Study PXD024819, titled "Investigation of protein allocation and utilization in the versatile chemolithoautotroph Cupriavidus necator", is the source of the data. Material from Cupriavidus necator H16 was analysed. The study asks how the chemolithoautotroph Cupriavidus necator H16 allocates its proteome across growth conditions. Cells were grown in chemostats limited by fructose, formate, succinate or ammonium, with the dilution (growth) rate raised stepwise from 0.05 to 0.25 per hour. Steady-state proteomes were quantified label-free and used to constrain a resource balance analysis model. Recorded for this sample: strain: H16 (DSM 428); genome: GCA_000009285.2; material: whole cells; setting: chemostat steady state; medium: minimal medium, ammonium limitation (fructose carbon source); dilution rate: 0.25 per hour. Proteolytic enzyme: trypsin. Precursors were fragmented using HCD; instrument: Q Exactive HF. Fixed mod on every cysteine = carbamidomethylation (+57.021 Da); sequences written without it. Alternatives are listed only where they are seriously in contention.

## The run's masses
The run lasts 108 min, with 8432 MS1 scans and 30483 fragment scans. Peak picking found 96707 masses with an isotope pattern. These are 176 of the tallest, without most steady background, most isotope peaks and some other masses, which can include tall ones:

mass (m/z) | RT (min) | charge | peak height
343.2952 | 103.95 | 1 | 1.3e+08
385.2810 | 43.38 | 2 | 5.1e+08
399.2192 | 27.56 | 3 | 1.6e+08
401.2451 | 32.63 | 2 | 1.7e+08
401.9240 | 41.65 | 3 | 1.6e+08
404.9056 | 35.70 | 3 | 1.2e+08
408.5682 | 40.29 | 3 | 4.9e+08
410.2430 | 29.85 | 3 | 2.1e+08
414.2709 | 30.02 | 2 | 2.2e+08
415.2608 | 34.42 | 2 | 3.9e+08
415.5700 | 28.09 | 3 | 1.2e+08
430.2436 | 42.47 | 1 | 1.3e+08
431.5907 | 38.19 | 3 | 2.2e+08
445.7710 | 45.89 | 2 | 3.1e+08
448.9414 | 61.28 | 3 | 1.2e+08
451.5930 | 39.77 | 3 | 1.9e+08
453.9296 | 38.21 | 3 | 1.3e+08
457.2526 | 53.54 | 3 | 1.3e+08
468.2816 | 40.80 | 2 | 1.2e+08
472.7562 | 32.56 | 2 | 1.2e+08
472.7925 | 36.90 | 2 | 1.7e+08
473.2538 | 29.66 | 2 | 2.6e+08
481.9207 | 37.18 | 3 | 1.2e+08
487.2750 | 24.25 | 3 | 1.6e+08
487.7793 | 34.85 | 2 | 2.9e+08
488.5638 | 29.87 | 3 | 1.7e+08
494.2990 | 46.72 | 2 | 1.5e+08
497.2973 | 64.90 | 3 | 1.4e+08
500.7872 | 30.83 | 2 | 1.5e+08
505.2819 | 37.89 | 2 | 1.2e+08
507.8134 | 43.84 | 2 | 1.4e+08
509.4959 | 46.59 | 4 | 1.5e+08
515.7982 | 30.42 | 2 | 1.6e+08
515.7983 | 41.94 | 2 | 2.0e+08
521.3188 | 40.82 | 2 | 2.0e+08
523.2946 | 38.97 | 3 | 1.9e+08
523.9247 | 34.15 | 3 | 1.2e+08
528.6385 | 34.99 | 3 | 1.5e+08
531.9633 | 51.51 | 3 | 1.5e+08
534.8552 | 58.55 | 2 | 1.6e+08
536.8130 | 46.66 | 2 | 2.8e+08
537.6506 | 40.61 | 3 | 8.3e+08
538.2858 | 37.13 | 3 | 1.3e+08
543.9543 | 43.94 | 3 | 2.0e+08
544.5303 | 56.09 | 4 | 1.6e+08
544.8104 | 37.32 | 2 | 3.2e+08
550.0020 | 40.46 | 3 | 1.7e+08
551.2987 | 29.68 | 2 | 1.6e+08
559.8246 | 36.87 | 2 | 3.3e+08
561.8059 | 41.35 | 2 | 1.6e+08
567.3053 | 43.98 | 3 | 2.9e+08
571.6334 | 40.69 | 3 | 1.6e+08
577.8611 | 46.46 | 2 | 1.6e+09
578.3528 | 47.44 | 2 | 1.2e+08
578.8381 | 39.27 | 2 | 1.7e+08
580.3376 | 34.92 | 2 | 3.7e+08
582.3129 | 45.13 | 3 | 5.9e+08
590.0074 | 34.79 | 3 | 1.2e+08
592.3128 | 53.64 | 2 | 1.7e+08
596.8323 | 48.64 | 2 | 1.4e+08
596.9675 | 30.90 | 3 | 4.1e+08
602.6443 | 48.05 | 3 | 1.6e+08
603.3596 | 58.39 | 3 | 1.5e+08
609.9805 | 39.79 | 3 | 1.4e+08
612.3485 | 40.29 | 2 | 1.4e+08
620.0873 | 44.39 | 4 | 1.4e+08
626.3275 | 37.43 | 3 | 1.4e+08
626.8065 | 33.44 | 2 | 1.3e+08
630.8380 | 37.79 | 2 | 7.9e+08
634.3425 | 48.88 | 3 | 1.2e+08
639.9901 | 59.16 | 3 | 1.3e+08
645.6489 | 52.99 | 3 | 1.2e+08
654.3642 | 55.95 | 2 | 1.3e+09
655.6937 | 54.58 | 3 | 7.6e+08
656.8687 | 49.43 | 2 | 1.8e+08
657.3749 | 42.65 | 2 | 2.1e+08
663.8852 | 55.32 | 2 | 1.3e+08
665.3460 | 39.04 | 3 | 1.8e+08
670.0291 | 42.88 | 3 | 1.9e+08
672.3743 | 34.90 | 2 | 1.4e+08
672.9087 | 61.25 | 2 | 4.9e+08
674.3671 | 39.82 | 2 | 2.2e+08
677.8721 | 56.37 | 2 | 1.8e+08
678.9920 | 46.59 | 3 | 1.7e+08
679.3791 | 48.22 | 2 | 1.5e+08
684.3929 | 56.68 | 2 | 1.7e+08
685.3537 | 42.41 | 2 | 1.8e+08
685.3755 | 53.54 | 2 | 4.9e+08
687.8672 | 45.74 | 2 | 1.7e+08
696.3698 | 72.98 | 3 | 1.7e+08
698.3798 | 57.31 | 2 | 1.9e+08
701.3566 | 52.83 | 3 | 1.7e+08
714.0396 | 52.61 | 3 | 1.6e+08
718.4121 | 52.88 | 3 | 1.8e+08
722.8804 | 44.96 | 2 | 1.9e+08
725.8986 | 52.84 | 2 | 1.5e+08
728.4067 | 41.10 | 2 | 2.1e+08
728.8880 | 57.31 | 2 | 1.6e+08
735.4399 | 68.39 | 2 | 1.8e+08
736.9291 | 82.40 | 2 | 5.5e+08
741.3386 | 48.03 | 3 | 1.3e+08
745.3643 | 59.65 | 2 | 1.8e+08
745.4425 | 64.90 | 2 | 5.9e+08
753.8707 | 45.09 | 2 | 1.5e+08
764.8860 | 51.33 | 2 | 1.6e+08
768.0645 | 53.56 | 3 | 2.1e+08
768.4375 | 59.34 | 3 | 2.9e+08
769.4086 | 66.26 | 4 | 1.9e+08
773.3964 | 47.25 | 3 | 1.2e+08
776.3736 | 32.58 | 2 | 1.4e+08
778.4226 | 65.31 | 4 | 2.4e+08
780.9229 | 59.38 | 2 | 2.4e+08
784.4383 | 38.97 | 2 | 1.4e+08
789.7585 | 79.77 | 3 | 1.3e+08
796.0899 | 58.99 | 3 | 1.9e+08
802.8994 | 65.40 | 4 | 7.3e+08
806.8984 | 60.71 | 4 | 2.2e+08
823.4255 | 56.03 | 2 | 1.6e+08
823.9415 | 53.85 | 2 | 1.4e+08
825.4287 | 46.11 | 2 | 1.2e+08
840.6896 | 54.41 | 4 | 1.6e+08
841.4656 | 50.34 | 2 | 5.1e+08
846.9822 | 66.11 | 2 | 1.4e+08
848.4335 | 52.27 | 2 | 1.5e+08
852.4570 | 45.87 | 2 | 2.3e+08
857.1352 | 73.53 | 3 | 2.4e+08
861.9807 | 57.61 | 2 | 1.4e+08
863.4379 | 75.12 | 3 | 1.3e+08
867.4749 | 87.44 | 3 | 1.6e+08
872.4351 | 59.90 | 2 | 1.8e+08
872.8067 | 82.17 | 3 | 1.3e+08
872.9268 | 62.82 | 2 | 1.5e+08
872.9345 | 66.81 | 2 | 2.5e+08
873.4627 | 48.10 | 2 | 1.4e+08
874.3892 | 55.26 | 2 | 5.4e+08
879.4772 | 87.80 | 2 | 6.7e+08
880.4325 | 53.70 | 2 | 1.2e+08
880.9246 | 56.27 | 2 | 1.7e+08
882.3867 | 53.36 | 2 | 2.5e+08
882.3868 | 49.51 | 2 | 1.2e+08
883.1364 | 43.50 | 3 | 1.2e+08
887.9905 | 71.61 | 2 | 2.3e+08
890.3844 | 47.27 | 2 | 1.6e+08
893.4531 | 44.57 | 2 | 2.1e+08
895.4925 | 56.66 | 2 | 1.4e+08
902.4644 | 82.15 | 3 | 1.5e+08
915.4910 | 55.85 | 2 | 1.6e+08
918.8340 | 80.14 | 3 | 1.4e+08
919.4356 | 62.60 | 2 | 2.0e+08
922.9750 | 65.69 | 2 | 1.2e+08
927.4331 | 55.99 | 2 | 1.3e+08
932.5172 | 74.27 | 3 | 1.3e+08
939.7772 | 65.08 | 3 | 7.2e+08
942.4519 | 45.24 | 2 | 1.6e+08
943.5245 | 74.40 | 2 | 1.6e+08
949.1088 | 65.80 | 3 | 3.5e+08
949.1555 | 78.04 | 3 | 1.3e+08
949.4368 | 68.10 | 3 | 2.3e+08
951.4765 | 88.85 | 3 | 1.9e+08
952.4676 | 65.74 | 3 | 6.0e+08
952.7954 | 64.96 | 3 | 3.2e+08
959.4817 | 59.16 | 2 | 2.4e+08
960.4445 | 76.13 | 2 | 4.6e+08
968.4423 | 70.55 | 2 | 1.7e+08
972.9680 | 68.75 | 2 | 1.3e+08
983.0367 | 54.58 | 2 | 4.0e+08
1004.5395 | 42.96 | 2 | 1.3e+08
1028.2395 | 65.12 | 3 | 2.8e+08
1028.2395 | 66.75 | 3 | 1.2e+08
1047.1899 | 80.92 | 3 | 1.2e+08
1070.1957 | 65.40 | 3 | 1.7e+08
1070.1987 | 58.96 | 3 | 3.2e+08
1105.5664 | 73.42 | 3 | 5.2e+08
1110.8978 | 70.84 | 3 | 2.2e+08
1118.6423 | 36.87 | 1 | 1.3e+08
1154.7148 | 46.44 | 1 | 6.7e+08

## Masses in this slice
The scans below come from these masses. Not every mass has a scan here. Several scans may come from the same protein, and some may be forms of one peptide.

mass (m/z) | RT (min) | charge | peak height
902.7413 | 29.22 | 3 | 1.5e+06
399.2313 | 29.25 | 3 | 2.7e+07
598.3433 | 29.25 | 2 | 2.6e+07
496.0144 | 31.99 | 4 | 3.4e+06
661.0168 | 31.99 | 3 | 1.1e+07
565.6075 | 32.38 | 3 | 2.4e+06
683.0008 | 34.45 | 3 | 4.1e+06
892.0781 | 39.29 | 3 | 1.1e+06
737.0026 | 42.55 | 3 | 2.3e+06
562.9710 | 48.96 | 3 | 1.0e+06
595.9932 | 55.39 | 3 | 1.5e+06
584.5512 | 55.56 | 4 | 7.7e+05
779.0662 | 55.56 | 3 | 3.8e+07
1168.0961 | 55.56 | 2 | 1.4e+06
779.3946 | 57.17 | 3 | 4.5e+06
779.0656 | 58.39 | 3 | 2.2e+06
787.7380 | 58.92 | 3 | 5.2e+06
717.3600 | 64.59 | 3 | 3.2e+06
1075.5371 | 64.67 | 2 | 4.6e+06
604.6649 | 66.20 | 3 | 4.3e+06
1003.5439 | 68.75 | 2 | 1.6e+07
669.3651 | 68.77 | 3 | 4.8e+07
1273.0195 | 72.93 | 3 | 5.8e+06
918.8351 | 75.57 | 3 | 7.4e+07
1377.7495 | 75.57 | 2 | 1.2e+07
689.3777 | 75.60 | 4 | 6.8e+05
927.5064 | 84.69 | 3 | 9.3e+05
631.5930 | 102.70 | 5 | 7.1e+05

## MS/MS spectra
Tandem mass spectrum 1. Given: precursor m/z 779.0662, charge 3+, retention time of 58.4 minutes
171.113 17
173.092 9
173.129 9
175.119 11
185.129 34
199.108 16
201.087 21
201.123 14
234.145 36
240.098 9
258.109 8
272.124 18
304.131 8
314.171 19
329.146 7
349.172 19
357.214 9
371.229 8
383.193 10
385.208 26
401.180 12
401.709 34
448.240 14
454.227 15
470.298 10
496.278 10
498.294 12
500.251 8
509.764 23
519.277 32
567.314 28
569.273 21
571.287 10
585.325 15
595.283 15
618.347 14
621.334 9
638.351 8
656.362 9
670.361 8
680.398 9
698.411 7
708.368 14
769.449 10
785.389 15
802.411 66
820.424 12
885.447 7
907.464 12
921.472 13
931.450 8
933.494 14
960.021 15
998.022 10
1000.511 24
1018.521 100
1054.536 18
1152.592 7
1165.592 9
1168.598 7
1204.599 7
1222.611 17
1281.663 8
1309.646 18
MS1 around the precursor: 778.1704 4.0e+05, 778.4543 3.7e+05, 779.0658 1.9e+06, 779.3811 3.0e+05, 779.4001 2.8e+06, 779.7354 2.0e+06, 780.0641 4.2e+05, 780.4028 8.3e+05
Peak labels:
ion	m/z
b10	1054.536
y4	595.283
y5	708.368
y7	907.464
y1	175.119
b6-NH3	571.287
b12	1281.663
Call: AGFQAIHLSEINFQALYEQR (confidence 0.90)
Protein: Protein-export protein SecB (secB, Q0KET5)
Likely interfering peptide: IAESLSLAEQSGFPTWVAVDSK [z=3] - b2 185.129, y2 234.145, b3 314.171, y3 349.172, y4 448.240, y5 519.277, y6 618.347

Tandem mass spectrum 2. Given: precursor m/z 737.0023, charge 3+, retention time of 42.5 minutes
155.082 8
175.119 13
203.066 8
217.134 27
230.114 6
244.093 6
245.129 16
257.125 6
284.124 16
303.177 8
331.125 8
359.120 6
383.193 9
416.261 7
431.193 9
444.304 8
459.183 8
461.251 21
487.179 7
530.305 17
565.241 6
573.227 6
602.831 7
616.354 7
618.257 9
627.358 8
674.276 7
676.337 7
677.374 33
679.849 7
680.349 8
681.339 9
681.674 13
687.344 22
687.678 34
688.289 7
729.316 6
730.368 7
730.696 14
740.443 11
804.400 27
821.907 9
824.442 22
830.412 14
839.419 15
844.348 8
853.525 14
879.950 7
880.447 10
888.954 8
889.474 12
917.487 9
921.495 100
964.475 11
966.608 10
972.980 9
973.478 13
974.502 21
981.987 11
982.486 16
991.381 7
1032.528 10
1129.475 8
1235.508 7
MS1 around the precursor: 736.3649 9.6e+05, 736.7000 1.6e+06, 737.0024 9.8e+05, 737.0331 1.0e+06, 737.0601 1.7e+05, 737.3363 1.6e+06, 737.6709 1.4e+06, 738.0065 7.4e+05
Peak labels:
ion	m/z
y7	921.495
y5	677.374
y6	824.442
y7++	461.251
y4	530.305
y1	175.119
y8-NH3	1032.528
b2	203.066
b3	331.125
y2	303.177
b4	459.183
y3	416.261
b6	674.276
int(QQDD)	487.179
int(QDD)	359.120
b5	573.227
Call: SDQQNTQQDDQPFFNIQR (confidence 0.99)
Protein: Protein-export protein SecB (secB, Q0KET5)

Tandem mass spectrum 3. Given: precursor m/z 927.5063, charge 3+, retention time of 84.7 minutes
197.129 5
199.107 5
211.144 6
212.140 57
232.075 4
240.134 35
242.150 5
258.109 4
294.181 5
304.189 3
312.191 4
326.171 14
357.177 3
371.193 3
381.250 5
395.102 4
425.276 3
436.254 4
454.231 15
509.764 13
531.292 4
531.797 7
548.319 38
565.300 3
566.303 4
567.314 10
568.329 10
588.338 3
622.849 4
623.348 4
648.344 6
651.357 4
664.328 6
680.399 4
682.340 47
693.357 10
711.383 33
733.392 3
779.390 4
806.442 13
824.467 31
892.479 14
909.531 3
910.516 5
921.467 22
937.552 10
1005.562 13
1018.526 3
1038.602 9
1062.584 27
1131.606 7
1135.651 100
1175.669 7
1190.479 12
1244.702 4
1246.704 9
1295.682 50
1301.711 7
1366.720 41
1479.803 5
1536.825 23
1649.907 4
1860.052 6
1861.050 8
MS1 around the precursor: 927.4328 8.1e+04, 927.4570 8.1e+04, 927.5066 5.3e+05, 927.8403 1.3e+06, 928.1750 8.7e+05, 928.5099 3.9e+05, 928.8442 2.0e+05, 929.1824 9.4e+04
Peak labels:
ion	m/z
y9	1135.651
a2	212.140
y10	1295.682
int(PVEQLD)	682.340
y11	1366.720
y4	548.319
b2	240.134
y5	711.383
y6	824.467
y13	1536.825
b8	921.467
int(PVEQ)	454.231
int(PVE)	326.171
b7	806.442
int(PVEQL)	567.314
y7	937.552
y9++	568.329
b6	693.357
y8	1038.602
y16 13C	1861.050
b12	1301.711
b10	1131.606
y10++	648.344
y16	1860.052
int(PL)	211.144
int(PT)	199.107
int(VP)	197.129
int(PLLG)	381.250
y12	1479.803
int(QL)	242.150
int(PTI-H2O)	294.181
y14	1649.907
int(AC)	232.075
int(EQ)	258.109
int(PTI)	312.191
y4-NH3	531.292
b4	436.254
b5	565.300
int(PTILY)	588.338
int(EQL)	371.193
int(PTIL)	425.276
int(VEQ)	357.177
b9	1018.526
Call: [+26.0157]-NVPVEQLDPLLGIACPTILYPYLR (confidence 0.65)
Protein: Protein-export protein SecB (secB, Q0KET5), if the peptide is right

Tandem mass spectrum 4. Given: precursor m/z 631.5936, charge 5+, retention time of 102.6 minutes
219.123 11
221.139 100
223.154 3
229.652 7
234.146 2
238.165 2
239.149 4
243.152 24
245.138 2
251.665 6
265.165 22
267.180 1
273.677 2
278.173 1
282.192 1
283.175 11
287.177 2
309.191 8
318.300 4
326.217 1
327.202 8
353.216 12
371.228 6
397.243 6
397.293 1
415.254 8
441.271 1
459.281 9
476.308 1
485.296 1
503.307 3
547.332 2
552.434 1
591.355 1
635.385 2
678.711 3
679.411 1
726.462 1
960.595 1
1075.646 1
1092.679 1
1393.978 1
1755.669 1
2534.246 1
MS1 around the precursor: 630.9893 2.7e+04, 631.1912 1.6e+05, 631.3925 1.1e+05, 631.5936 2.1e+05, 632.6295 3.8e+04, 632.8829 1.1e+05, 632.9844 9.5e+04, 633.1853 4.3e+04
Peak labels: none
Call: none found

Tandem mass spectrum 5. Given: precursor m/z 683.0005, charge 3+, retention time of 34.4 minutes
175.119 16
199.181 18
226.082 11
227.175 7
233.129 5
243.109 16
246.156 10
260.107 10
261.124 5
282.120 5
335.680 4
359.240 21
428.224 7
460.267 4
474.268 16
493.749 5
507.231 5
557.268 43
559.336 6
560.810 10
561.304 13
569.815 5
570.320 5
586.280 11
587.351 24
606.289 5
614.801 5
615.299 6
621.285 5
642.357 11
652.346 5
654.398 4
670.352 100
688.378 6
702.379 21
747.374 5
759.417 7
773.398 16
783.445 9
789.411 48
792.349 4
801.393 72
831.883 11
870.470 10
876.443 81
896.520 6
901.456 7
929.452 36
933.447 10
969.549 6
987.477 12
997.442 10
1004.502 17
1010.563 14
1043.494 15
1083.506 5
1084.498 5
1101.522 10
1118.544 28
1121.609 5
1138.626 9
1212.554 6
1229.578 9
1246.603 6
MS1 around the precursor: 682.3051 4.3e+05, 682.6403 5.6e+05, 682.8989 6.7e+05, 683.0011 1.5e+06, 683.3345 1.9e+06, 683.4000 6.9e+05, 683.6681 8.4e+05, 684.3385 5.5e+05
Peak labels:
ion	m/z
b6	670.352
y8	876.443
b7	801.393
y7	789.411
b5	557.268
b8	929.452
y10	1118.544
y5	587.351
y6	702.379
y3	359.240
y9	1004.502
y4	474.268
int(QN)	243.109
a7	773.398
y1	175.119
b9	1043.494
y9-NH3	987.477
a6	642.357
b10++	586.280
y2	246.156
y10-NH3	1101.522
int(MQ)	260.107
y11-NH3	1229.578
a8	901.456
b4	428.224
y11	1246.603
y11-H2O++ 13C	615.299
b11-NH3++	621.285
y11-H2O++	614.801
y5-NH3	570.320
y9-H2O++	493.749
b6-H2O	652.346
b6++	335.680
Call: RAAEELMQNQSSDLDLAR (confidence 0.99)
Protein: ATP synthase epsilon chain (atpC, Q0K5M8)

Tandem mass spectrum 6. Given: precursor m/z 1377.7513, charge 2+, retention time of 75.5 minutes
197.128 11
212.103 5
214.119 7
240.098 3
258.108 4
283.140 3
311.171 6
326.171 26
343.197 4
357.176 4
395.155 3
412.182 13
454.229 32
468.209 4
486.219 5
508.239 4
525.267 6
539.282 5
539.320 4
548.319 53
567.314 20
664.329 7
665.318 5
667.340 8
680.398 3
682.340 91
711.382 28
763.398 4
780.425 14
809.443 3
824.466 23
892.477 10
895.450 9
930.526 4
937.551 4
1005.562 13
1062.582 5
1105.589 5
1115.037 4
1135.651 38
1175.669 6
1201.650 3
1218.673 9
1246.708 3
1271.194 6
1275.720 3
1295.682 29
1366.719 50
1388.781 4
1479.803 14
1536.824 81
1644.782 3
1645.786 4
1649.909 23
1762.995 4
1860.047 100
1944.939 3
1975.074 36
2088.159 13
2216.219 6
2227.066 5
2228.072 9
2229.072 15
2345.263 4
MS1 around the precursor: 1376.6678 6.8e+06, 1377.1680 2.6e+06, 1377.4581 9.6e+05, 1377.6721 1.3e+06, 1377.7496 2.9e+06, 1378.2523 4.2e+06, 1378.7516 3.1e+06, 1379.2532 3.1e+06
Peak labels:
ion	m/z
y16	1860.047
int(PVEQLD)	682.340
y13	1536.824
y4	548.319
y11	1366.719
y9	1135.651
y17	1975.074
int(PVEQ)	454.229
y10	1295.682
y5	711.382
int(PVE)	326.171
y14	1649.909
y6	824.466
int(PVEQL)	567.314
b7	780.425
y12	1479.803
y18	2088.159
int(VP)	197.128
b8	895.450
b11	1218.673
b6	667.340
b2	214.119
y22++	1271.194
b3	311.171
y19	2216.219
int(EQLD)	486.219
b10	1105.589
b5	539.282
y15	1762.995
y20	2345.263
y7	937.551
y16++	930.526
int(EQ)	258.108
b7-NH3	763.398
b13	1388.781
int(VEQ)	357.176
b11-NH3	1201.650
int(EQ-H2O)	240.098
Call: NVPVEQLDPLLGIACPTILYPYLR (confidence 0.99)
Protein: Protein-export protein SecB (secB, Q0KET5)

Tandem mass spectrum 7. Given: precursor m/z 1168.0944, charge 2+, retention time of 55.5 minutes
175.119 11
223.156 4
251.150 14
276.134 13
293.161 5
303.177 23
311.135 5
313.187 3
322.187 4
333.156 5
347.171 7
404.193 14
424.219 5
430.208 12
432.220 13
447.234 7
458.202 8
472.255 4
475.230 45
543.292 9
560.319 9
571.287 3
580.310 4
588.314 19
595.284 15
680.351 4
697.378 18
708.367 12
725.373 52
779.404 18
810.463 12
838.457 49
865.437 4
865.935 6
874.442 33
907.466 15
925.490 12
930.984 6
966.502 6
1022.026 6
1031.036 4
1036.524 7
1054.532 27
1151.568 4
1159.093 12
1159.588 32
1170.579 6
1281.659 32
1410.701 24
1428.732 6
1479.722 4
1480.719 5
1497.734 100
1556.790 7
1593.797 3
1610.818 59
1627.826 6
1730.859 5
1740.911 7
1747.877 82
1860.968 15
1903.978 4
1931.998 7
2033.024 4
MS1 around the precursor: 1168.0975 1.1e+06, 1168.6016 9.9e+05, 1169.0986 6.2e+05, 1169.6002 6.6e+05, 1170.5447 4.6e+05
Same neutral mass as scan 1, in a different charge state, but 3 min earlier. The peaks in common include scan 1's b10, b12, y1, y4, y5 and y7.
Peak labels:
ion	m/z
y12	1497.734
y14	1747.877
y13	1610.818
b7	725.373
b8	838.457
b5	475.230
y14++	874.442
p-NH3++	1159.588
b12	1281.659
b10	1054.532
y11	1410.701
y2	303.177
b6	588.314
a7	697.378
y6	779.404
y4	595.284
y15	1860.968
y7	907.466
b4	404.193
int(IH)	251.150
b3	276.134
y3	432.220
p-H2O++	1159.093
y5	708.367
b9	925.490
a8	810.463
y1	175.119
a6	560.319
b5-NH3	458.202
y16	1931.998
b16	1740.911
b14	1556.790
int(FQA)	347.171
a5	447.234
b10-H2O	1036.524
y15++	930.984
b13	1428.732
y17-NH3++	1022.026
b15	1627.826
y14-NH3++	865.935
y16++	966.502
y14-NH3	1730.859
int(GFQ)	333.156
y12-NH3	1480.719
b18	2033.024
int(IH-CO)	223.156
b17	1903.978
int(AIH)	322.187
y14-H2O++	865.437
y12-H2O	1479.722
y13-NH3	1593.797
b6-NH3	571.287
int(QAI)	313.187
Call: AGFQAIHLSEINFQALYEQR (confidence 0.99)
Protein: Protein-export protein SecB (secB, Q0KET5)

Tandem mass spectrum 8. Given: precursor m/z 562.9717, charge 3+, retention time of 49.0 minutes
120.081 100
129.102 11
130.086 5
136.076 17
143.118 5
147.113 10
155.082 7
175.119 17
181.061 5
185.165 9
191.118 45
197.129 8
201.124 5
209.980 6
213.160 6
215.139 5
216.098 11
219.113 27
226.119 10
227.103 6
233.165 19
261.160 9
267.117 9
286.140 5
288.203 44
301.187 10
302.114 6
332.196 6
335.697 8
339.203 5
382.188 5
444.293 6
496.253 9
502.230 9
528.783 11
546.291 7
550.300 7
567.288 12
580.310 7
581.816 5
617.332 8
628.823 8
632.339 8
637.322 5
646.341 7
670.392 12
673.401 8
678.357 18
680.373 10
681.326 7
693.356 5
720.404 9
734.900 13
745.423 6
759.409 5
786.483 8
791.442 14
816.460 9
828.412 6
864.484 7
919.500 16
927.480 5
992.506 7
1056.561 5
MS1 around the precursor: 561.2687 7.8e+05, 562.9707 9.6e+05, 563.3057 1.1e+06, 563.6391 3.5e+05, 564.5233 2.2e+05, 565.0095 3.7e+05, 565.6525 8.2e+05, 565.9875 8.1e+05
Peak labels:
ion	m/z
imm(F)	120.081
a2	191.118
y2	288.203
b2	219.113
int(FL-CO)	233.165
y12++	678.357
y1	175.119
y8	919.500
y7	791.442
y13++	734.900
y9++	528.783
int(LV-CO)	185.165
y6	720.404
int(FL)	261.160
y11++	628.823
y4	550.300
b3	332.196
int(LV)	213.160
y9	1056.561
Call: AFLVEAHQAGIFDIR (confidence 0.99)
Protein: Protein-export protein SecB (secB, Q0KET5)

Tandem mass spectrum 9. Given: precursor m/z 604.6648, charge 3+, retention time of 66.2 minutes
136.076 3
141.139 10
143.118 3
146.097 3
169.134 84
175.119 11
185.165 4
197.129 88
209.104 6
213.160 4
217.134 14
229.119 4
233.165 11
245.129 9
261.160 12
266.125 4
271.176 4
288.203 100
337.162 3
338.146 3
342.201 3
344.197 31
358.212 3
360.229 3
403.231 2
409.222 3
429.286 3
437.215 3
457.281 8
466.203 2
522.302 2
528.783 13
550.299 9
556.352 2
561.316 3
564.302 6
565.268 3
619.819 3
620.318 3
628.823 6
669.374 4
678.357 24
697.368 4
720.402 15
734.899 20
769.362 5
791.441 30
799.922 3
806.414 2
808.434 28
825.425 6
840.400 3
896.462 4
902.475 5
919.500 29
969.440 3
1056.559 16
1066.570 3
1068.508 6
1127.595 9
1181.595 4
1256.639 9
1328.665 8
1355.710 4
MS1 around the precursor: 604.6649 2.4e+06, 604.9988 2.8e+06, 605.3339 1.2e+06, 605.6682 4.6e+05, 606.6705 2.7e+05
Against scan 8, the neutral mass is about 125.08 Da heavier. Shared peaks include scan 8's y6, y7, y8, y9, y9++, y11++, y12++ and y13++. Moved by the same mass: scan 8's b2 to 344.197 (b3 here), b3 to 457.281 (b4 here).
Peak labels:
ion	m/z
y2	288.203
b2	197.129
a2	169.134
b3	344.197
y7	791.441
y8	919.500
y14++	808.434
y12++	678.357
y13++	734.899
y9	1056.559
y6	720.402
y9++	528.783
int(FL)	261.160
y1	175.119
int(FL-CO)	233.165
y11	1256.639
y10	1127.595
y4	550.299
b4	457.281
y11++	628.823
y10++	564.302
int(AH)	209.104
y8-NH3	902.475
int(VE)	229.119
int(LV-CO)	185.165
y12	1355.710
int(LV)	213.160
y2-NH3	271.176
int(HQ)	266.125
y11-H2O++ 13C	620.318
int(FLV)	360.229
a4	429.286
int(EAH)	338.146
int(VEAH)	437.215
int(AHQ)	337.162
y14-NH3++	799.922
int(LVE)	342.201
y11-H2O++	619.819
y3	403.231
b5	556.352
int(EAHQ)	466.203
Call: [+26.0157]-VAFLVEAHQAGIFDIR (confidence 0.80)
Protein: Protein-export protein SecB (secB, Q0KET5), if the peptide is right

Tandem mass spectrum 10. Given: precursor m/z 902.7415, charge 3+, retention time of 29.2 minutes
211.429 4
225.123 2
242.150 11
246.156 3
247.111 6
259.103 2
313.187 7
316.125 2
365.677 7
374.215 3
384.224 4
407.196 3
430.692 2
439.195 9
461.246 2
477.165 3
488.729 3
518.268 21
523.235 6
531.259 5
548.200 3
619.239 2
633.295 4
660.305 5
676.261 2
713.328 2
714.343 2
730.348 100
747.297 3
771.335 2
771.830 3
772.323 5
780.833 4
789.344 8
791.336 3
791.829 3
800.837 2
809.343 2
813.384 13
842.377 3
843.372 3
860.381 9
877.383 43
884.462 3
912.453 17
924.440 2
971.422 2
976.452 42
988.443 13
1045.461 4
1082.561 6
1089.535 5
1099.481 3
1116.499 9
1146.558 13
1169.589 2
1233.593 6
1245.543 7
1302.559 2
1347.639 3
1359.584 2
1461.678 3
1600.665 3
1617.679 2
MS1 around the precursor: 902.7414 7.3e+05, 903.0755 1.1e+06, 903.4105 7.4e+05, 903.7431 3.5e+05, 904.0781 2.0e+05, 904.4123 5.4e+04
Peak labels:
ion	m/z
y7	730.348
y8	877.383
y9	976.452
y5	518.268
y9-CH4SO	912.453
y11	1146.558
y8-CH4SO	813.384
b9	988.443
b2	242.150
y8++	439.195
b8	860.381
b11	1116.499
b7	789.344
b3	313.187
b12	1245.543
y7++	365.677
y12	1233.593
int(VM[+15.9949])	247.111
y11-CH4SO	1082.561
b7-NH3	772.323
b5	531.259
b6	660.305
y10	1089.535
b10	1045.461
y6	633.295
b4	384.224
y3	374.215
y15	1461.678
y13	1347.639
b8-H2O	842.377
y9++	488.729
y2	246.156
y8-CH4SO++	407.196
b11-NH3	1099.481
int(AM[+15.9949]EE)	477.165
b17-NH3	1600.665
b9-NH3	971.422
y7-NH3	713.328
int(GGNS)	316.125
b7-H2O	771.335
b9-CH4SO	924.440
b17	1617.679
y12-CH4SO	1169.589
b2-NH3	225.123
y4	461.246
b14	1359.584
b13	1302.559
int(GNS)	259.103
Call: LQAAM[+15.9949]EEAQGAEGGNSGIVM[+15.9949]PDGSQAR (confidence 0.99)
Protein: Protein-export protein SecB (secB, Q0KET5)

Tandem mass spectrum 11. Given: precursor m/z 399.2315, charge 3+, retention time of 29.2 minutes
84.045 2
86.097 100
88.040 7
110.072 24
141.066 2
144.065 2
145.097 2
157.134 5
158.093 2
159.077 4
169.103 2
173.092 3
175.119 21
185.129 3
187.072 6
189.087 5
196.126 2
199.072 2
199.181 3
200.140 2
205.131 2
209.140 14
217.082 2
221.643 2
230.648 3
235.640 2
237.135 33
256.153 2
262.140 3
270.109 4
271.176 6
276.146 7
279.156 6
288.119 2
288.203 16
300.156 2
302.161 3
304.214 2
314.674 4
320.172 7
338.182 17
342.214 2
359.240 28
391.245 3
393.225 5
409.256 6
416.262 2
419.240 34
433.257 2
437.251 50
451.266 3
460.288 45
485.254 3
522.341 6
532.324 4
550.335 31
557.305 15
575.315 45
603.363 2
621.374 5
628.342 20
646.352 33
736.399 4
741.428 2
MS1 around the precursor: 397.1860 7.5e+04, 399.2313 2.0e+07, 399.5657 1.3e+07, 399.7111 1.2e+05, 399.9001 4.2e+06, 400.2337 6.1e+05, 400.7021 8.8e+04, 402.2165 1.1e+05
Peak labels:
ion	m/z
imm(L/I)	86.097
b4	437.251
y4	460.288
y5	575.315
b4-H2O	419.240
b2	237.135
y6	646.352
b5	550.335
y3	359.240
imm(H)	110.072
y1	175.119
y6-H2O	628.342
b3	338.182
y2	288.203
y5-H2O	557.305
a2	209.140
b3-H2O	320.172
imm(D)	88.040
a4	409.256
a5	522.341
int(AD)	187.072
y5-H2O++	279.156
y2-NH3	271.176
int(LA-CO)	157.134
p-H2O+++	393.225
b6	621.374
int(DT-CO)	189.087
b7	736.399
y6-H2O++	314.674
b5-H2O	532.324
int(ADT-H2O)	270.109
int(AD-CO)	159.077
int(LA)	185.129
y4++	230.648
int(TA)	173.092
int(ADT)	288.119
int(LAD)	300.156
y1-NH3	158.093
int(DT-H2O)	199.072
int(TA-CO)	145.097
b6-H2O	603.363
int(DT)	217.082
y4-H2O++	221.643
y3-NH3	342.214
y7-H2O	741.428
Call: HVTVLADTAIR (confidence 0.99)
Protein: ATP synthase epsilon chain (atpC, Q0K5M8)

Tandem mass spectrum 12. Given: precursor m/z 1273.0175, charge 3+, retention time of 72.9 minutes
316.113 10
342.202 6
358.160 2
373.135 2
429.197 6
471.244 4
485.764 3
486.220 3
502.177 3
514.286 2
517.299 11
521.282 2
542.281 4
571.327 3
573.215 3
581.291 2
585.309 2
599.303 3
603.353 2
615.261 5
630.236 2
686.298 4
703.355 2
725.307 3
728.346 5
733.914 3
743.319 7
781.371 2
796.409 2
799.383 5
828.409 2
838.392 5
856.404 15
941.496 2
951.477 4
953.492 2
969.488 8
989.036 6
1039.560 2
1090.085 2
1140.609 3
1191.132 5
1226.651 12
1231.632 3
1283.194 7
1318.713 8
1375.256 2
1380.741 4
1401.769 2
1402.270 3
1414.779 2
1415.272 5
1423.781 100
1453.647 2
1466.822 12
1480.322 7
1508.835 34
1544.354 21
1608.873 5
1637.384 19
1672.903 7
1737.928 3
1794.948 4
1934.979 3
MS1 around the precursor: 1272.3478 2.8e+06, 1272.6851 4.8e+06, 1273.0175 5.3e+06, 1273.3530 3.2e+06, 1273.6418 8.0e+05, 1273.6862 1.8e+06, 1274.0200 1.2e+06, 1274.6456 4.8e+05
Peak labels: none
Call: unknown

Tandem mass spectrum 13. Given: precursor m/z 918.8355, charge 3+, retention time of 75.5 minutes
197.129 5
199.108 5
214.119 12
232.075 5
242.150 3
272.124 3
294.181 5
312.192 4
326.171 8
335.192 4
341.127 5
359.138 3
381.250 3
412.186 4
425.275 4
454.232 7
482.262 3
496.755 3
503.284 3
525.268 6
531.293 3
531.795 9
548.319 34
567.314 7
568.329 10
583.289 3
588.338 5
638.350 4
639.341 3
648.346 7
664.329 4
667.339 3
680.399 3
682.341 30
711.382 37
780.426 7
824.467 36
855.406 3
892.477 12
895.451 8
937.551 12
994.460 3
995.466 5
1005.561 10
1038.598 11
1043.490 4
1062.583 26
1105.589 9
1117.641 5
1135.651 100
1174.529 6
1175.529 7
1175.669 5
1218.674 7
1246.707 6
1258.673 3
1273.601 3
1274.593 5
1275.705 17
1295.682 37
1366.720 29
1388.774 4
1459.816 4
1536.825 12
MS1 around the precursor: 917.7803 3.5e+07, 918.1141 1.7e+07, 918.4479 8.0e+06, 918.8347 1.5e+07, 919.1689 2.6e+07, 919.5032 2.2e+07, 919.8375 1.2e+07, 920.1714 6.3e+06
The same neutral mass as scan 6, at another charge and at about the same time. Recurring here: scan 6's y4, y5, y6, y7, y9, y10, y11 and y13.
Peak labels:
ion	m/z
y9	1135.651
y5	711.382
y10	1295.682
y6	824.467
y4	548.319
int(PVEQLD)	682.341
y11	1366.720
b12	1275.705
b2	214.119
y13	1536.825
y7	937.551
y8	1038.598
y9++	568.329
b10	1105.589
b8	895.451
int(PVE)	326.171
b7	780.426
b11	1218.674
int(PVEQ)	454.232
int(PVEQL)	567.314
y10++	648.346
int(PTI-H2O)	294.181
int(PTILY)	588.338
int(PT)	199.108
int(AC)	232.075
y9-H2O	1117.641
int(VP)	197.129
int(CPT-H2O)	341.127
int(PTI)	312.192
b14	1459.816
b13	1388.774
int(PTIL)	425.275
y4-NH3	531.293
b6	667.339
y10-H2O++	639.341
b12-NH3	1258.673
int(QL)	242.150
int(CPT)	359.138
int(PLLG)	381.250
Call: NVPVEQLDPLLGIACPTILYPYLR (confidence 0.99)
Protein: Protein-export protein SecB (secB, Q0KET5)

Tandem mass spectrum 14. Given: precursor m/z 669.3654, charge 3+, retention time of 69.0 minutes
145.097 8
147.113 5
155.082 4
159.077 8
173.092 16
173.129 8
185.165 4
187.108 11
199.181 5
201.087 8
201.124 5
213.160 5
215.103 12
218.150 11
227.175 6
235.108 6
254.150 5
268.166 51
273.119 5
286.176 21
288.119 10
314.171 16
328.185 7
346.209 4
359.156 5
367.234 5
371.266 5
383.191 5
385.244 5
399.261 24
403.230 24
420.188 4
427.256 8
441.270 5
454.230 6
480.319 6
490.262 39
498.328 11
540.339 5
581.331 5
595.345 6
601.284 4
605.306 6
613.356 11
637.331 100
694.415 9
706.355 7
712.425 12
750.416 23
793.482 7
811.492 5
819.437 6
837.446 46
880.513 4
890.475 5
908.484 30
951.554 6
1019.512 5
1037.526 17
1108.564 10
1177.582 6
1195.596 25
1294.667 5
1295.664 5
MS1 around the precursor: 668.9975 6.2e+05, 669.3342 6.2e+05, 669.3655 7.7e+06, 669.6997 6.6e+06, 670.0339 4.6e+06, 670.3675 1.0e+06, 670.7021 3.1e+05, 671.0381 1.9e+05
Peak labels:
ion	m/z
y6	637.331
b3-H2O	268.166
y8	837.446
y5	490.262
y9	908.484
y12	1195.596
y4	403.230
b4	399.261
y7	750.416
b3	286.176
y10	1037.526
b2	173.092
int(VDV)	314.171
b7	712.425
int(VD)	215.103
b6	613.356
y2	218.150
b5	498.328
int(VS)	187.108
y11	1108.564
int(SAE)	288.119
b7-H2O	694.415
a2	145.097
int(AE)	201.087
int(LVDV)	427.256
int(SA)	159.077
b8-H2O	793.482
int(LVD)	328.185
y12-H2O	1177.582
int(IL)	227.175
b6-H2O	595.345
b10-H2O	951.554
int(FS)	235.108
b5-H2O	480.319
y8-H2O	819.437
y2-NH3	201.124
y13 13C	1295.664
b8	811.492
y10-H2O	1019.512
y9-H2O	890.475
a4	371.266
int(SGQ)	273.119
y13	1294.667
int(SAEA)	359.156
int(ILVD)	441.270
int(LV)	213.160
y1	147.113
int(IL-CO)	199.181
int(LV-CO)	185.165
int(FSGQ)	420.188
b9-H2O	880.513
y3	346.209
b2-H2O	155.082
Call: ATILVDVVSAEASIFSGQAK (confidence 0.99)
Protein: ATP synthase epsilon chain (atpC, Q0K5M8)

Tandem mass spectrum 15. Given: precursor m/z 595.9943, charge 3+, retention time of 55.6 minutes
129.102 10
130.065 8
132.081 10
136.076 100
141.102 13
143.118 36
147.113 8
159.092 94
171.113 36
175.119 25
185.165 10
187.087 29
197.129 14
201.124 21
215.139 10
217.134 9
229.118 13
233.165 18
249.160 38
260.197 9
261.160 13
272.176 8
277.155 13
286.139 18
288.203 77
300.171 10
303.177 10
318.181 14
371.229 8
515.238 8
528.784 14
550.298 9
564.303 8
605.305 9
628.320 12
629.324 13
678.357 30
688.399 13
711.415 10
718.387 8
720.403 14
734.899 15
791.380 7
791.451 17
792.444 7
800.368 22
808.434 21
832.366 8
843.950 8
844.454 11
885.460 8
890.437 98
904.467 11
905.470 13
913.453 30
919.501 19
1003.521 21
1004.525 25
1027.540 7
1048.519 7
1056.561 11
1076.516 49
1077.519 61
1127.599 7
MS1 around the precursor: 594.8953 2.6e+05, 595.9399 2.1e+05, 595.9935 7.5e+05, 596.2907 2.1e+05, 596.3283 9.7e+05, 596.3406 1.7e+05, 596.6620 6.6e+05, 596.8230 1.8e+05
Compared with scan 8, this peptide measures about 99.07 Da heavier. Recurring here: scan 8's y2, y4, y6, y8, y9, y9++, y12++ and y13++. Shifted by that mass: scan 8's b2 to 318.181 (b3 here).
Peak labels:
ion	m/z
y2	288.203
b2	171.113
a2	143.118
y12++	678.357
y1	175.119
y14++	808.434
y8	919.501
y13++	734.899
y6	720.403
y9++	528.784
b3	318.181
y15++ 13C	844.454
y9	1056.561
b3-H2O	300.171
y4	550.298
y15++	843.950
y10++	564.303
y10	1127.599
Call: VAFLVEAHQAGIFDIR (confidence 0.99)
Protein: Protein-export protein SecB (secB, Q0KET5)

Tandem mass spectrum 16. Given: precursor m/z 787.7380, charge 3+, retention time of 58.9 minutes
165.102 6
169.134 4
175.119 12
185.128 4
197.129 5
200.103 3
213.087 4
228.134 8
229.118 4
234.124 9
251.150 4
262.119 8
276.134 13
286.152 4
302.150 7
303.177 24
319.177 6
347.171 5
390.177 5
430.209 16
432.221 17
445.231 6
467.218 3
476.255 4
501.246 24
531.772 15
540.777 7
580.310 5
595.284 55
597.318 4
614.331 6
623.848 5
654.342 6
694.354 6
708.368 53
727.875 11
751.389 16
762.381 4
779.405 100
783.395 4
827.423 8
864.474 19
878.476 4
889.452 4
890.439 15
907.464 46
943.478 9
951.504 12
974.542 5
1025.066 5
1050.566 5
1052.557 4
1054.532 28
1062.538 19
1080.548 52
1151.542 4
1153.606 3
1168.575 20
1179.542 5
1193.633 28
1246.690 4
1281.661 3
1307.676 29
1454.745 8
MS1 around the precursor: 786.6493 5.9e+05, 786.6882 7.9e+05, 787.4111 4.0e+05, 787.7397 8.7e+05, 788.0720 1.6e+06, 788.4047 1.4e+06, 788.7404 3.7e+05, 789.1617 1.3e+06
Against scan 1, this peptide measures about 26.02 Da heavier. The peaks in common include scan 1's y1, y4, y5 and y7. Moved by the same mass: scan 1's b10 to 1080.548, b12 to 1307.676.
Peak labels:
ion	m/z
y6	779.405
y4	595.284
y5	708.368
b10	1080.548
y7	907.464
b12	1307.676
y8	1054.532
b11	1193.633
b5	501.246
y2	303.177
y9	1168.575
b8	864.474
b10-H2O	1062.538
y3	432.221
b4	430.209
b7	751.389
y7-NH3	890.439
b10-H2O++	531.772
int(FQ)	276.134
y1	175.119
b9	951.504
b13++	727.875
int(NF-CO)	234.124
int(IN)	228.134
b15++	827.423
int(NF)	262.119
b13	1454.745
b3	302.150
b10++	540.777
y7-H2O++	445.231
b6	614.331
b12++	654.342
int(NFQ)	390.177
int(FQA)	347.171
y2-NH3	286.152
int(IH)	251.150
b9++	476.255
y9-NH3	1151.542
b11++	597.318
y7-H2O	889.452
a10	1052.557
y6-NH3	762.381
b14-NH3++	783.395
int(AI)	185.128
int(QA)	200.103
y10	1281.661
Call: [+26.0157]-AGFQAIHLSEINFQALYEQR (confidence 0.60)
Protein: Protein-export protein SecB (secB, Q0KET5), if the peptide is right

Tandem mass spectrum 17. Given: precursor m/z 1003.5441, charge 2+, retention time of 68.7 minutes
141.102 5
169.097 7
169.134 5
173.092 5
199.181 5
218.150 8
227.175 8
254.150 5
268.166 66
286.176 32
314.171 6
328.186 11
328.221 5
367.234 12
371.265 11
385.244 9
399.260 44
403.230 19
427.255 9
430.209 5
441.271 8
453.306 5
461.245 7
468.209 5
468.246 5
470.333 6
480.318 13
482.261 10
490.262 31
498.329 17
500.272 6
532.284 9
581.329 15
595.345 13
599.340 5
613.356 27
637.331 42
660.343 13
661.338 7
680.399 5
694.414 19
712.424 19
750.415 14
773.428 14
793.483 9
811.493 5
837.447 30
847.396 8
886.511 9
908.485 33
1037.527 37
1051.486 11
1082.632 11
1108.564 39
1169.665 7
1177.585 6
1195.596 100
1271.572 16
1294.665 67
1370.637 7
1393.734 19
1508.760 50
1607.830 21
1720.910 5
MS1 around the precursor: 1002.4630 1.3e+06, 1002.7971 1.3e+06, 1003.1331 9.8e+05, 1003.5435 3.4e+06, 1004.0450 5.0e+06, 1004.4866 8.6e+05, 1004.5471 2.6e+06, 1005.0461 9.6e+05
The same neutral mass as scan 14, at another charge and at about the same time. Shared peaks include scan 14's y6, y7, y8, y9, y10, y11, y12 and y13.
Peak labels:
ion	m/z
y12	1195.596
y13	1294.665
b3-H2O	268.166
y15	1508.760
b4	399.260
y6	637.331
y11	1108.564
y10	1037.527
y9	908.485
b3	286.176
y5	490.262
y8	837.447
b6	613.356
y16	1607.830
b7-H2O	694.414
y4	403.230
b7	712.424
y14	1393.734
b5	498.329
y7	750.415
b6-H2O	595.345
b5-H2O	480.318
int(LVD)	328.186
a4	371.265
int(LVDV)	427.255
b8-H2O	793.483
y2	218.150
int(IL)	227.175
int(ILVD)	441.271
a5	470.333
int(VDV)	314.171
y12-H2O	1177.585
b8	811.493
int(TIL)	328.221
b2	173.092
y17	1720.910
int(IL-CO)	199.181
Call: ATILVDVVSAEASIFSGQAK (confidence 0.99)
Protein: ATP synthase epsilon chain (atpC, Q0K5M8)

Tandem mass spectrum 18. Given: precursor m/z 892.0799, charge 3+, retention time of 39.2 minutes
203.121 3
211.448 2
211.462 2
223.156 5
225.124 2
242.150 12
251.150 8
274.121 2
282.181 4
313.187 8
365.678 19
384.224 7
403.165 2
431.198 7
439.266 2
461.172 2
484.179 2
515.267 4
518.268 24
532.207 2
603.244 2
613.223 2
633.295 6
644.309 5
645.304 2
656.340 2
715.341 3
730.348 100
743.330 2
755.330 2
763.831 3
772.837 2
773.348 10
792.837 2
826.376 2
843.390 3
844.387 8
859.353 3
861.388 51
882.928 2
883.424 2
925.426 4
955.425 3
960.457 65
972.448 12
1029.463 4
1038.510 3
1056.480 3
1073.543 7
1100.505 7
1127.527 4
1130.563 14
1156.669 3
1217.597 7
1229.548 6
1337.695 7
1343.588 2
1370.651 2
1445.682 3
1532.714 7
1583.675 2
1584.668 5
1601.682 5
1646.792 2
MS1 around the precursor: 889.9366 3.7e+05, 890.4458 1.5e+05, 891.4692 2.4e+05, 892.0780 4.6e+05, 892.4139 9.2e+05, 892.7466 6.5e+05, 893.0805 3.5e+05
Compared with scan 10, the neutral mass is about 31.98 Da lighter. Shared peaks include scan 10's b2, b3, b4, y5, y6, y7 and y7++.
Peak labels:
ion	m/z
y7	730.348
y9	960.457
y8	861.388
y5	518.268
y7++	365.678
y11	1130.563
b2	242.150
b9	972.448
b7	773.348
b8	844.387
b3	313.187
b4	384.224
y10	1073.543
y8++	431.198
y12	1217.597
b11	1100.505
b12	1229.548
y6	633.295
b6	644.309
b17	1601.682
b17-NH3	1584.668
b5	515.267
b10	1029.463
y15	1445.682
b9-NH3	955.425
b14	1343.588
b2-NH3	225.124
b17-H2O	1583.675
b8-H2O	826.376
int(AAME)	403.165
int(AMEE)	461.172
int(AAM)	274.121
y14-H2O	1370.651
Call: LQAAMEEAQGAEGGNSGIVMPDGSQAR (confidence 0.99)
Protein: Protein-export protein SecB (secB, Q0KET5)

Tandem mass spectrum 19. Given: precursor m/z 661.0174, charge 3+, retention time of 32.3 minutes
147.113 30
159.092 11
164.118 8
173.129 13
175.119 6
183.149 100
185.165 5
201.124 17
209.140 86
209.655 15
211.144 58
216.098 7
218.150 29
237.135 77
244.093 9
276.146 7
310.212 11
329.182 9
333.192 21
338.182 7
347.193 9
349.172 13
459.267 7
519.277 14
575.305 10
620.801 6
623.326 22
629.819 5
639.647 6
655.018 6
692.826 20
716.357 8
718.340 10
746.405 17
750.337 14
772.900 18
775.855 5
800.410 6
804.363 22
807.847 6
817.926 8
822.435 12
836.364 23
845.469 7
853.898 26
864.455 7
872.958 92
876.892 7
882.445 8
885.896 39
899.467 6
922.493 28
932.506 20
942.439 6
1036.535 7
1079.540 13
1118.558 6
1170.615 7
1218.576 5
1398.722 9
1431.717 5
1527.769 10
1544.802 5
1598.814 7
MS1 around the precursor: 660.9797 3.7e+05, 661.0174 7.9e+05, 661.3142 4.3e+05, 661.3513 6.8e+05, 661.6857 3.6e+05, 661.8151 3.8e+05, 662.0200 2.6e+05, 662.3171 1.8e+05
Compared with scan 11, this peptide measures about 785.36 Da heavier. Shared peaks include that scan's b2 and b3. Shifted by that mass, divided by the ion's charge: scan 11's y4++ to 623.326 (y12++ here), y6 to 1431.717 (y14 here).
Peak labels:
ion	m/z
y17++	872.958
a2	209.140
b2	237.135
y1	147.113
y2	218.150
y18++	922.493
y12++	623.326
y15++	772.900
y2-NH3	201.124
y16++	822.435
y5	575.305
y15-NH3	1527.769
y3	347.193
y3-H2O	329.182
y14++	716.357
b17++	882.445
b16++	817.926
b3	338.182
p-H2O+++	655.018
y14	1431.717
y15	1544.802
Call: HVTVLADTAIRGGDLDEAK (confidence 0.99)
Protein: ATP synthase epsilon chain (atpC, Q0K5M8)

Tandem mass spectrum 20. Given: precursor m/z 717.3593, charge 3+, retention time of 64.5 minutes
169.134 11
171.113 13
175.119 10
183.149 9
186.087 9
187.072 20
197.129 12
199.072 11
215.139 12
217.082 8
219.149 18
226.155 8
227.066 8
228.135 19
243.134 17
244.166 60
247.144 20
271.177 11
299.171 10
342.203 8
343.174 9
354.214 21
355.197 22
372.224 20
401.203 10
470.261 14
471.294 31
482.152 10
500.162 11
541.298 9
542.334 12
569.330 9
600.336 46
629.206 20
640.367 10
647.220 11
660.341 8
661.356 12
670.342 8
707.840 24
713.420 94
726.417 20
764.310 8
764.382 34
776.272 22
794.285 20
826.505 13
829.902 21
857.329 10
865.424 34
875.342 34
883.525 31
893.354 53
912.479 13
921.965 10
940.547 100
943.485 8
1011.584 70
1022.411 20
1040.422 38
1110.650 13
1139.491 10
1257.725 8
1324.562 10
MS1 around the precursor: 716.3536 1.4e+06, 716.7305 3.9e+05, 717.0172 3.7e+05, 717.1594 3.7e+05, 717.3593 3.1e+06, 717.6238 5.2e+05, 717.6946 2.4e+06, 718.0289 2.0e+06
Peak labels:
ion	m/z
y9	940.547
y6	713.420
y10	1011.584
y2	244.166
b8	893.354
y5	600.336
b9	1040.422
b8-H2O	875.342
y8	883.525
y4	471.294
b7-H2O	776.272
y3-NH3	355.197
y3-H2O	354.214
b6-H2O	629.206
b9-H2O	1022.411
y3	372.224
int(FV)	247.144
b7	794.285
int(VQ)	228.135
int(FV-CO)	219.149
int(LE)	243.134
int(LEVQ)	470.261
y7	826.505
int(VA)	171.113
y11	1110.650
int(LE-CO)	215.139
b6	647.220
b5-H2O	500.162
b10	1139.491
b13	1324.562
int(AGGI)	299.171
int(AGG)	186.087
y12	1257.725
y2-H2O	226.155
b2-H2O	227.066
a2	217.082
int(LEV)	342.203
Call: EDGSEEFVFVAGGILEVQPK (confidence 0.99)
Protein: ATP synthase epsilon chain (atpC, Q0K5M8)

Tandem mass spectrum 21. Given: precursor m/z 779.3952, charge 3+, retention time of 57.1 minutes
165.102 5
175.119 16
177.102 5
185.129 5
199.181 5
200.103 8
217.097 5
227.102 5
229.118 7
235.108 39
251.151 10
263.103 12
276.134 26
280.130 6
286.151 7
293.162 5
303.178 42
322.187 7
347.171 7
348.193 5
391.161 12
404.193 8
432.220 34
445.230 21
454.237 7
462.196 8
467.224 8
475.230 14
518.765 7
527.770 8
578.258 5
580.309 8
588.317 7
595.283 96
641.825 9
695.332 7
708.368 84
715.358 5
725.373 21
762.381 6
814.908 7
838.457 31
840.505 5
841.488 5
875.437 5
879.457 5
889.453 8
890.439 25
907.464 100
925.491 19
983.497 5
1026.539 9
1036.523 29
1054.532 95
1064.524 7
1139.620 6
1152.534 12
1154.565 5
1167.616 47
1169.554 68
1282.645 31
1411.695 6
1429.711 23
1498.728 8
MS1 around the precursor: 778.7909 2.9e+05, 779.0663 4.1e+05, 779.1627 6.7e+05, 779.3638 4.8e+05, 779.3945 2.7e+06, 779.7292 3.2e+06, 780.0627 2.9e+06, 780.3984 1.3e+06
Peak labels:
ion	m/z
y7	907.464
y4	595.283
b10	1054.532
y5	708.368
y9	1169.554
b11	1167.616
y2	303.178
int(N[+0.9840]F-CO)	235.108
y3	432.220
b8	838.457
b12	1282.645
b10-H2O	1036.523
b3	276.134
y7-NH3	890.439
b13	1429.711
y7-H2O++	445.230
b7	725.373
b9	925.491
y1	175.119
b5	475.230
int(N[+0.9840]FQ)	391.161
int(N[+0.9840]F)	263.103
y9-NH3	1152.534
int(IH)	251.151
b12++	641.825
a10	1026.539
int(N[+0.9840]FQA)	462.196
y7-H2O	889.453
int(QA)	200.103
b4	404.193
b10++	527.770
y12	1498.728
int(HLSE)	467.224
b10-H2O++	518.765
b6	588.317
b15++	814.908
int(IN[+0.9840])	229.118
int(FQA)	347.171
y2-NH3	286.151
y7++	454.237
int(AIH)	322.187
y6-NH3	762.381
a11	1139.620
y11	1411.695
b13++	715.358
int(ALY)	348.193
y4-NH3	578.258
int(AI)	185.129
Call: AGFQAIHLSEIN[+0.9840]FQALYEQR (confidence 0.45)
Protein: Protein-export protein SecB (secB, Q0KET5), if the peptide is right

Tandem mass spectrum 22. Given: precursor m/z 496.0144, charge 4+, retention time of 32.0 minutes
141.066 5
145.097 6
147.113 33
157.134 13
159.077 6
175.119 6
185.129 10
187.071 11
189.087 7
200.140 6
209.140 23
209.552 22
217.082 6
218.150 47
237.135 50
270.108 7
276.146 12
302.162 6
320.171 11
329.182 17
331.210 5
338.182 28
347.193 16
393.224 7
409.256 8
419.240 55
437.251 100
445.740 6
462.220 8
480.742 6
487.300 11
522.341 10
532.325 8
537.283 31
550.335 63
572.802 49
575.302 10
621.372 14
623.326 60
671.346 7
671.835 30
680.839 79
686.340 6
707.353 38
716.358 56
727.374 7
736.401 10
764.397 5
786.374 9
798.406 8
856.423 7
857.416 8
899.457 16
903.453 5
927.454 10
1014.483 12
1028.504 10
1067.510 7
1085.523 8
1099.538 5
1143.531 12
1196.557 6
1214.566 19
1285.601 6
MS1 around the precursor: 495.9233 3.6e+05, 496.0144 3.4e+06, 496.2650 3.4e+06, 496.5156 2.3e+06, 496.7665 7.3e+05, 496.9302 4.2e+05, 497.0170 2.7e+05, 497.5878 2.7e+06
The same neutral mass as scan 19, at another charge and at about the same time. Recurring here: that scan's b2, b3, y1, y2, y3, y5, y12++ and y14++.
Peak labels:
ion	m/z
b4	437.251
y13++	680.839
b5	550.335
y12++	623.326
y14++	716.358
b4-H2O	419.240
b2	237.135
y11++	572.802
y2	218.150
y14-H2O++	707.353
y1	147.113
y10++	537.283
y13-H2O++	671.835
b3	338.182
a2	209.140
y3-H2O	329.182
y3	347.193
b6	621.372
int(LA-CO)	157.134
b3-H2O	320.171
int(AD)	187.071
b7	736.401
a5	522.341
y5	575.302
int(LA)	185.129
a4	409.256
y4	462.220
b5-H2O	532.325
b11+++	393.224
int(DT-CO)	189.087
int(AD-CO)	159.077
y2-H2O	200.140
int(DT)	217.082
y9++	480.742
b9-H2O++	445.740
Call: HVTVLADTAIRGGDLDEAK (confidence 0.99)
Protein: ATP synthase epsilon chain (atpC, Q0K5M8)

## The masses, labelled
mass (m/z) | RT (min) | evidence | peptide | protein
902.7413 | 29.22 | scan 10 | LQAAM[+15.9949]EEAQGAEGGNSGIVM[+15.9949]PDGSQAR | secB
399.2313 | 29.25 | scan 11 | HVTVLADTAIR | atpC
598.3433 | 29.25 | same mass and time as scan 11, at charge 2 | HVTVLADTAIR | atpC
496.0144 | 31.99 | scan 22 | HVTVLADTAIRGGDLDEAK | atpC
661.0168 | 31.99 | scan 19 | HVTVLADTAIRGGDLDEAK | atpC
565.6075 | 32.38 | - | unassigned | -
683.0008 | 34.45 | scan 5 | RAAEELMQNQSSDLDLAR | atpC
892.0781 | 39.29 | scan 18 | LQAAMEEAQGAEGGNSGIVMPDGSQAR | secB
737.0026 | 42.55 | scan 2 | SDQQNTQQDDQPFFNIQR | secB
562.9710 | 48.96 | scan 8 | AFLVEAHQAGIFDIR | secB
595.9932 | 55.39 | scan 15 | VAFLVEAHQAGIFDIR | secB
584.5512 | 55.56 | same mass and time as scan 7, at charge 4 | AGFQAIHLSEINFQALYEQR | secB
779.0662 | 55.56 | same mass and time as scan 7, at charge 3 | AGFQAIHLSEINFQALYEQR | secB
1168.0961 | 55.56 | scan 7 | AGFQAIHLSEINFQALYEQR | secB
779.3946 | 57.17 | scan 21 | AGFQAIHLSEIN[+0.9840]FQALYEQR (only a guess) | secB, if the peptide is right
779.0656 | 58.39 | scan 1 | AGFQAIHLSEINFQALYEQR | secB
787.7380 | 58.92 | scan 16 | [+26.0157]-AGFQAIHLSEINFQALYEQR (uncertain) | secB, if the peptide is right
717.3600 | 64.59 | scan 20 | EDGSEEFVFVAGGILEVQPK | atpC
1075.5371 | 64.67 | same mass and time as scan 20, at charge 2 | EDGSEEFVFVAGGILEVQPK | atpC
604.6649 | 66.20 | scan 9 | [+26.0157]-VAFLVEAHQAGIFDIR (uncertain) | secB, if the peptide is right
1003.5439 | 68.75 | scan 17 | ATILVDVVSAEASIFSGQAK | atpC
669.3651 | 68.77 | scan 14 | ATILVDVVSAEASIFSGQAK | atpC
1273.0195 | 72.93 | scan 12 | unassigned | -
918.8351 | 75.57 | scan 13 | NVPVEQLDPLLGIACPTILYPYLR | secB
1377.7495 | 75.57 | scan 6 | NVPVEQLDPLLGIACPTILYPYLR | secB
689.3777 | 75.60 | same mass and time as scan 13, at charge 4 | NVPVEQLDPLLGIACPTILYPYLR | secB
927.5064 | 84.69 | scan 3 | [+26.0157]-NVPVEQLDPLLGIACPTILYPYLR (uncertain) | secB, if the peptide is right
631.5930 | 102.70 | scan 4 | unassigned | -

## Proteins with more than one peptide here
- Scans 1, 2, 6, 7, 8, 10, 13, 15 and 18: 6 peptides of Protein-export protein SecB (secB, Q0KET5). These scans cover residues 2-19, 76-115 and 125-171 of its 172 residues. Scans 3, 9, 16 and 21 may belong here too.
- Scans 5, 11, 14, 17, 19, 20 and 22: 5 peptides of ATP synthase epsilon chain (atpC, Q0K5M8). These scans cover residues 2-21, 55-93 and 99-116 of its 138 residues.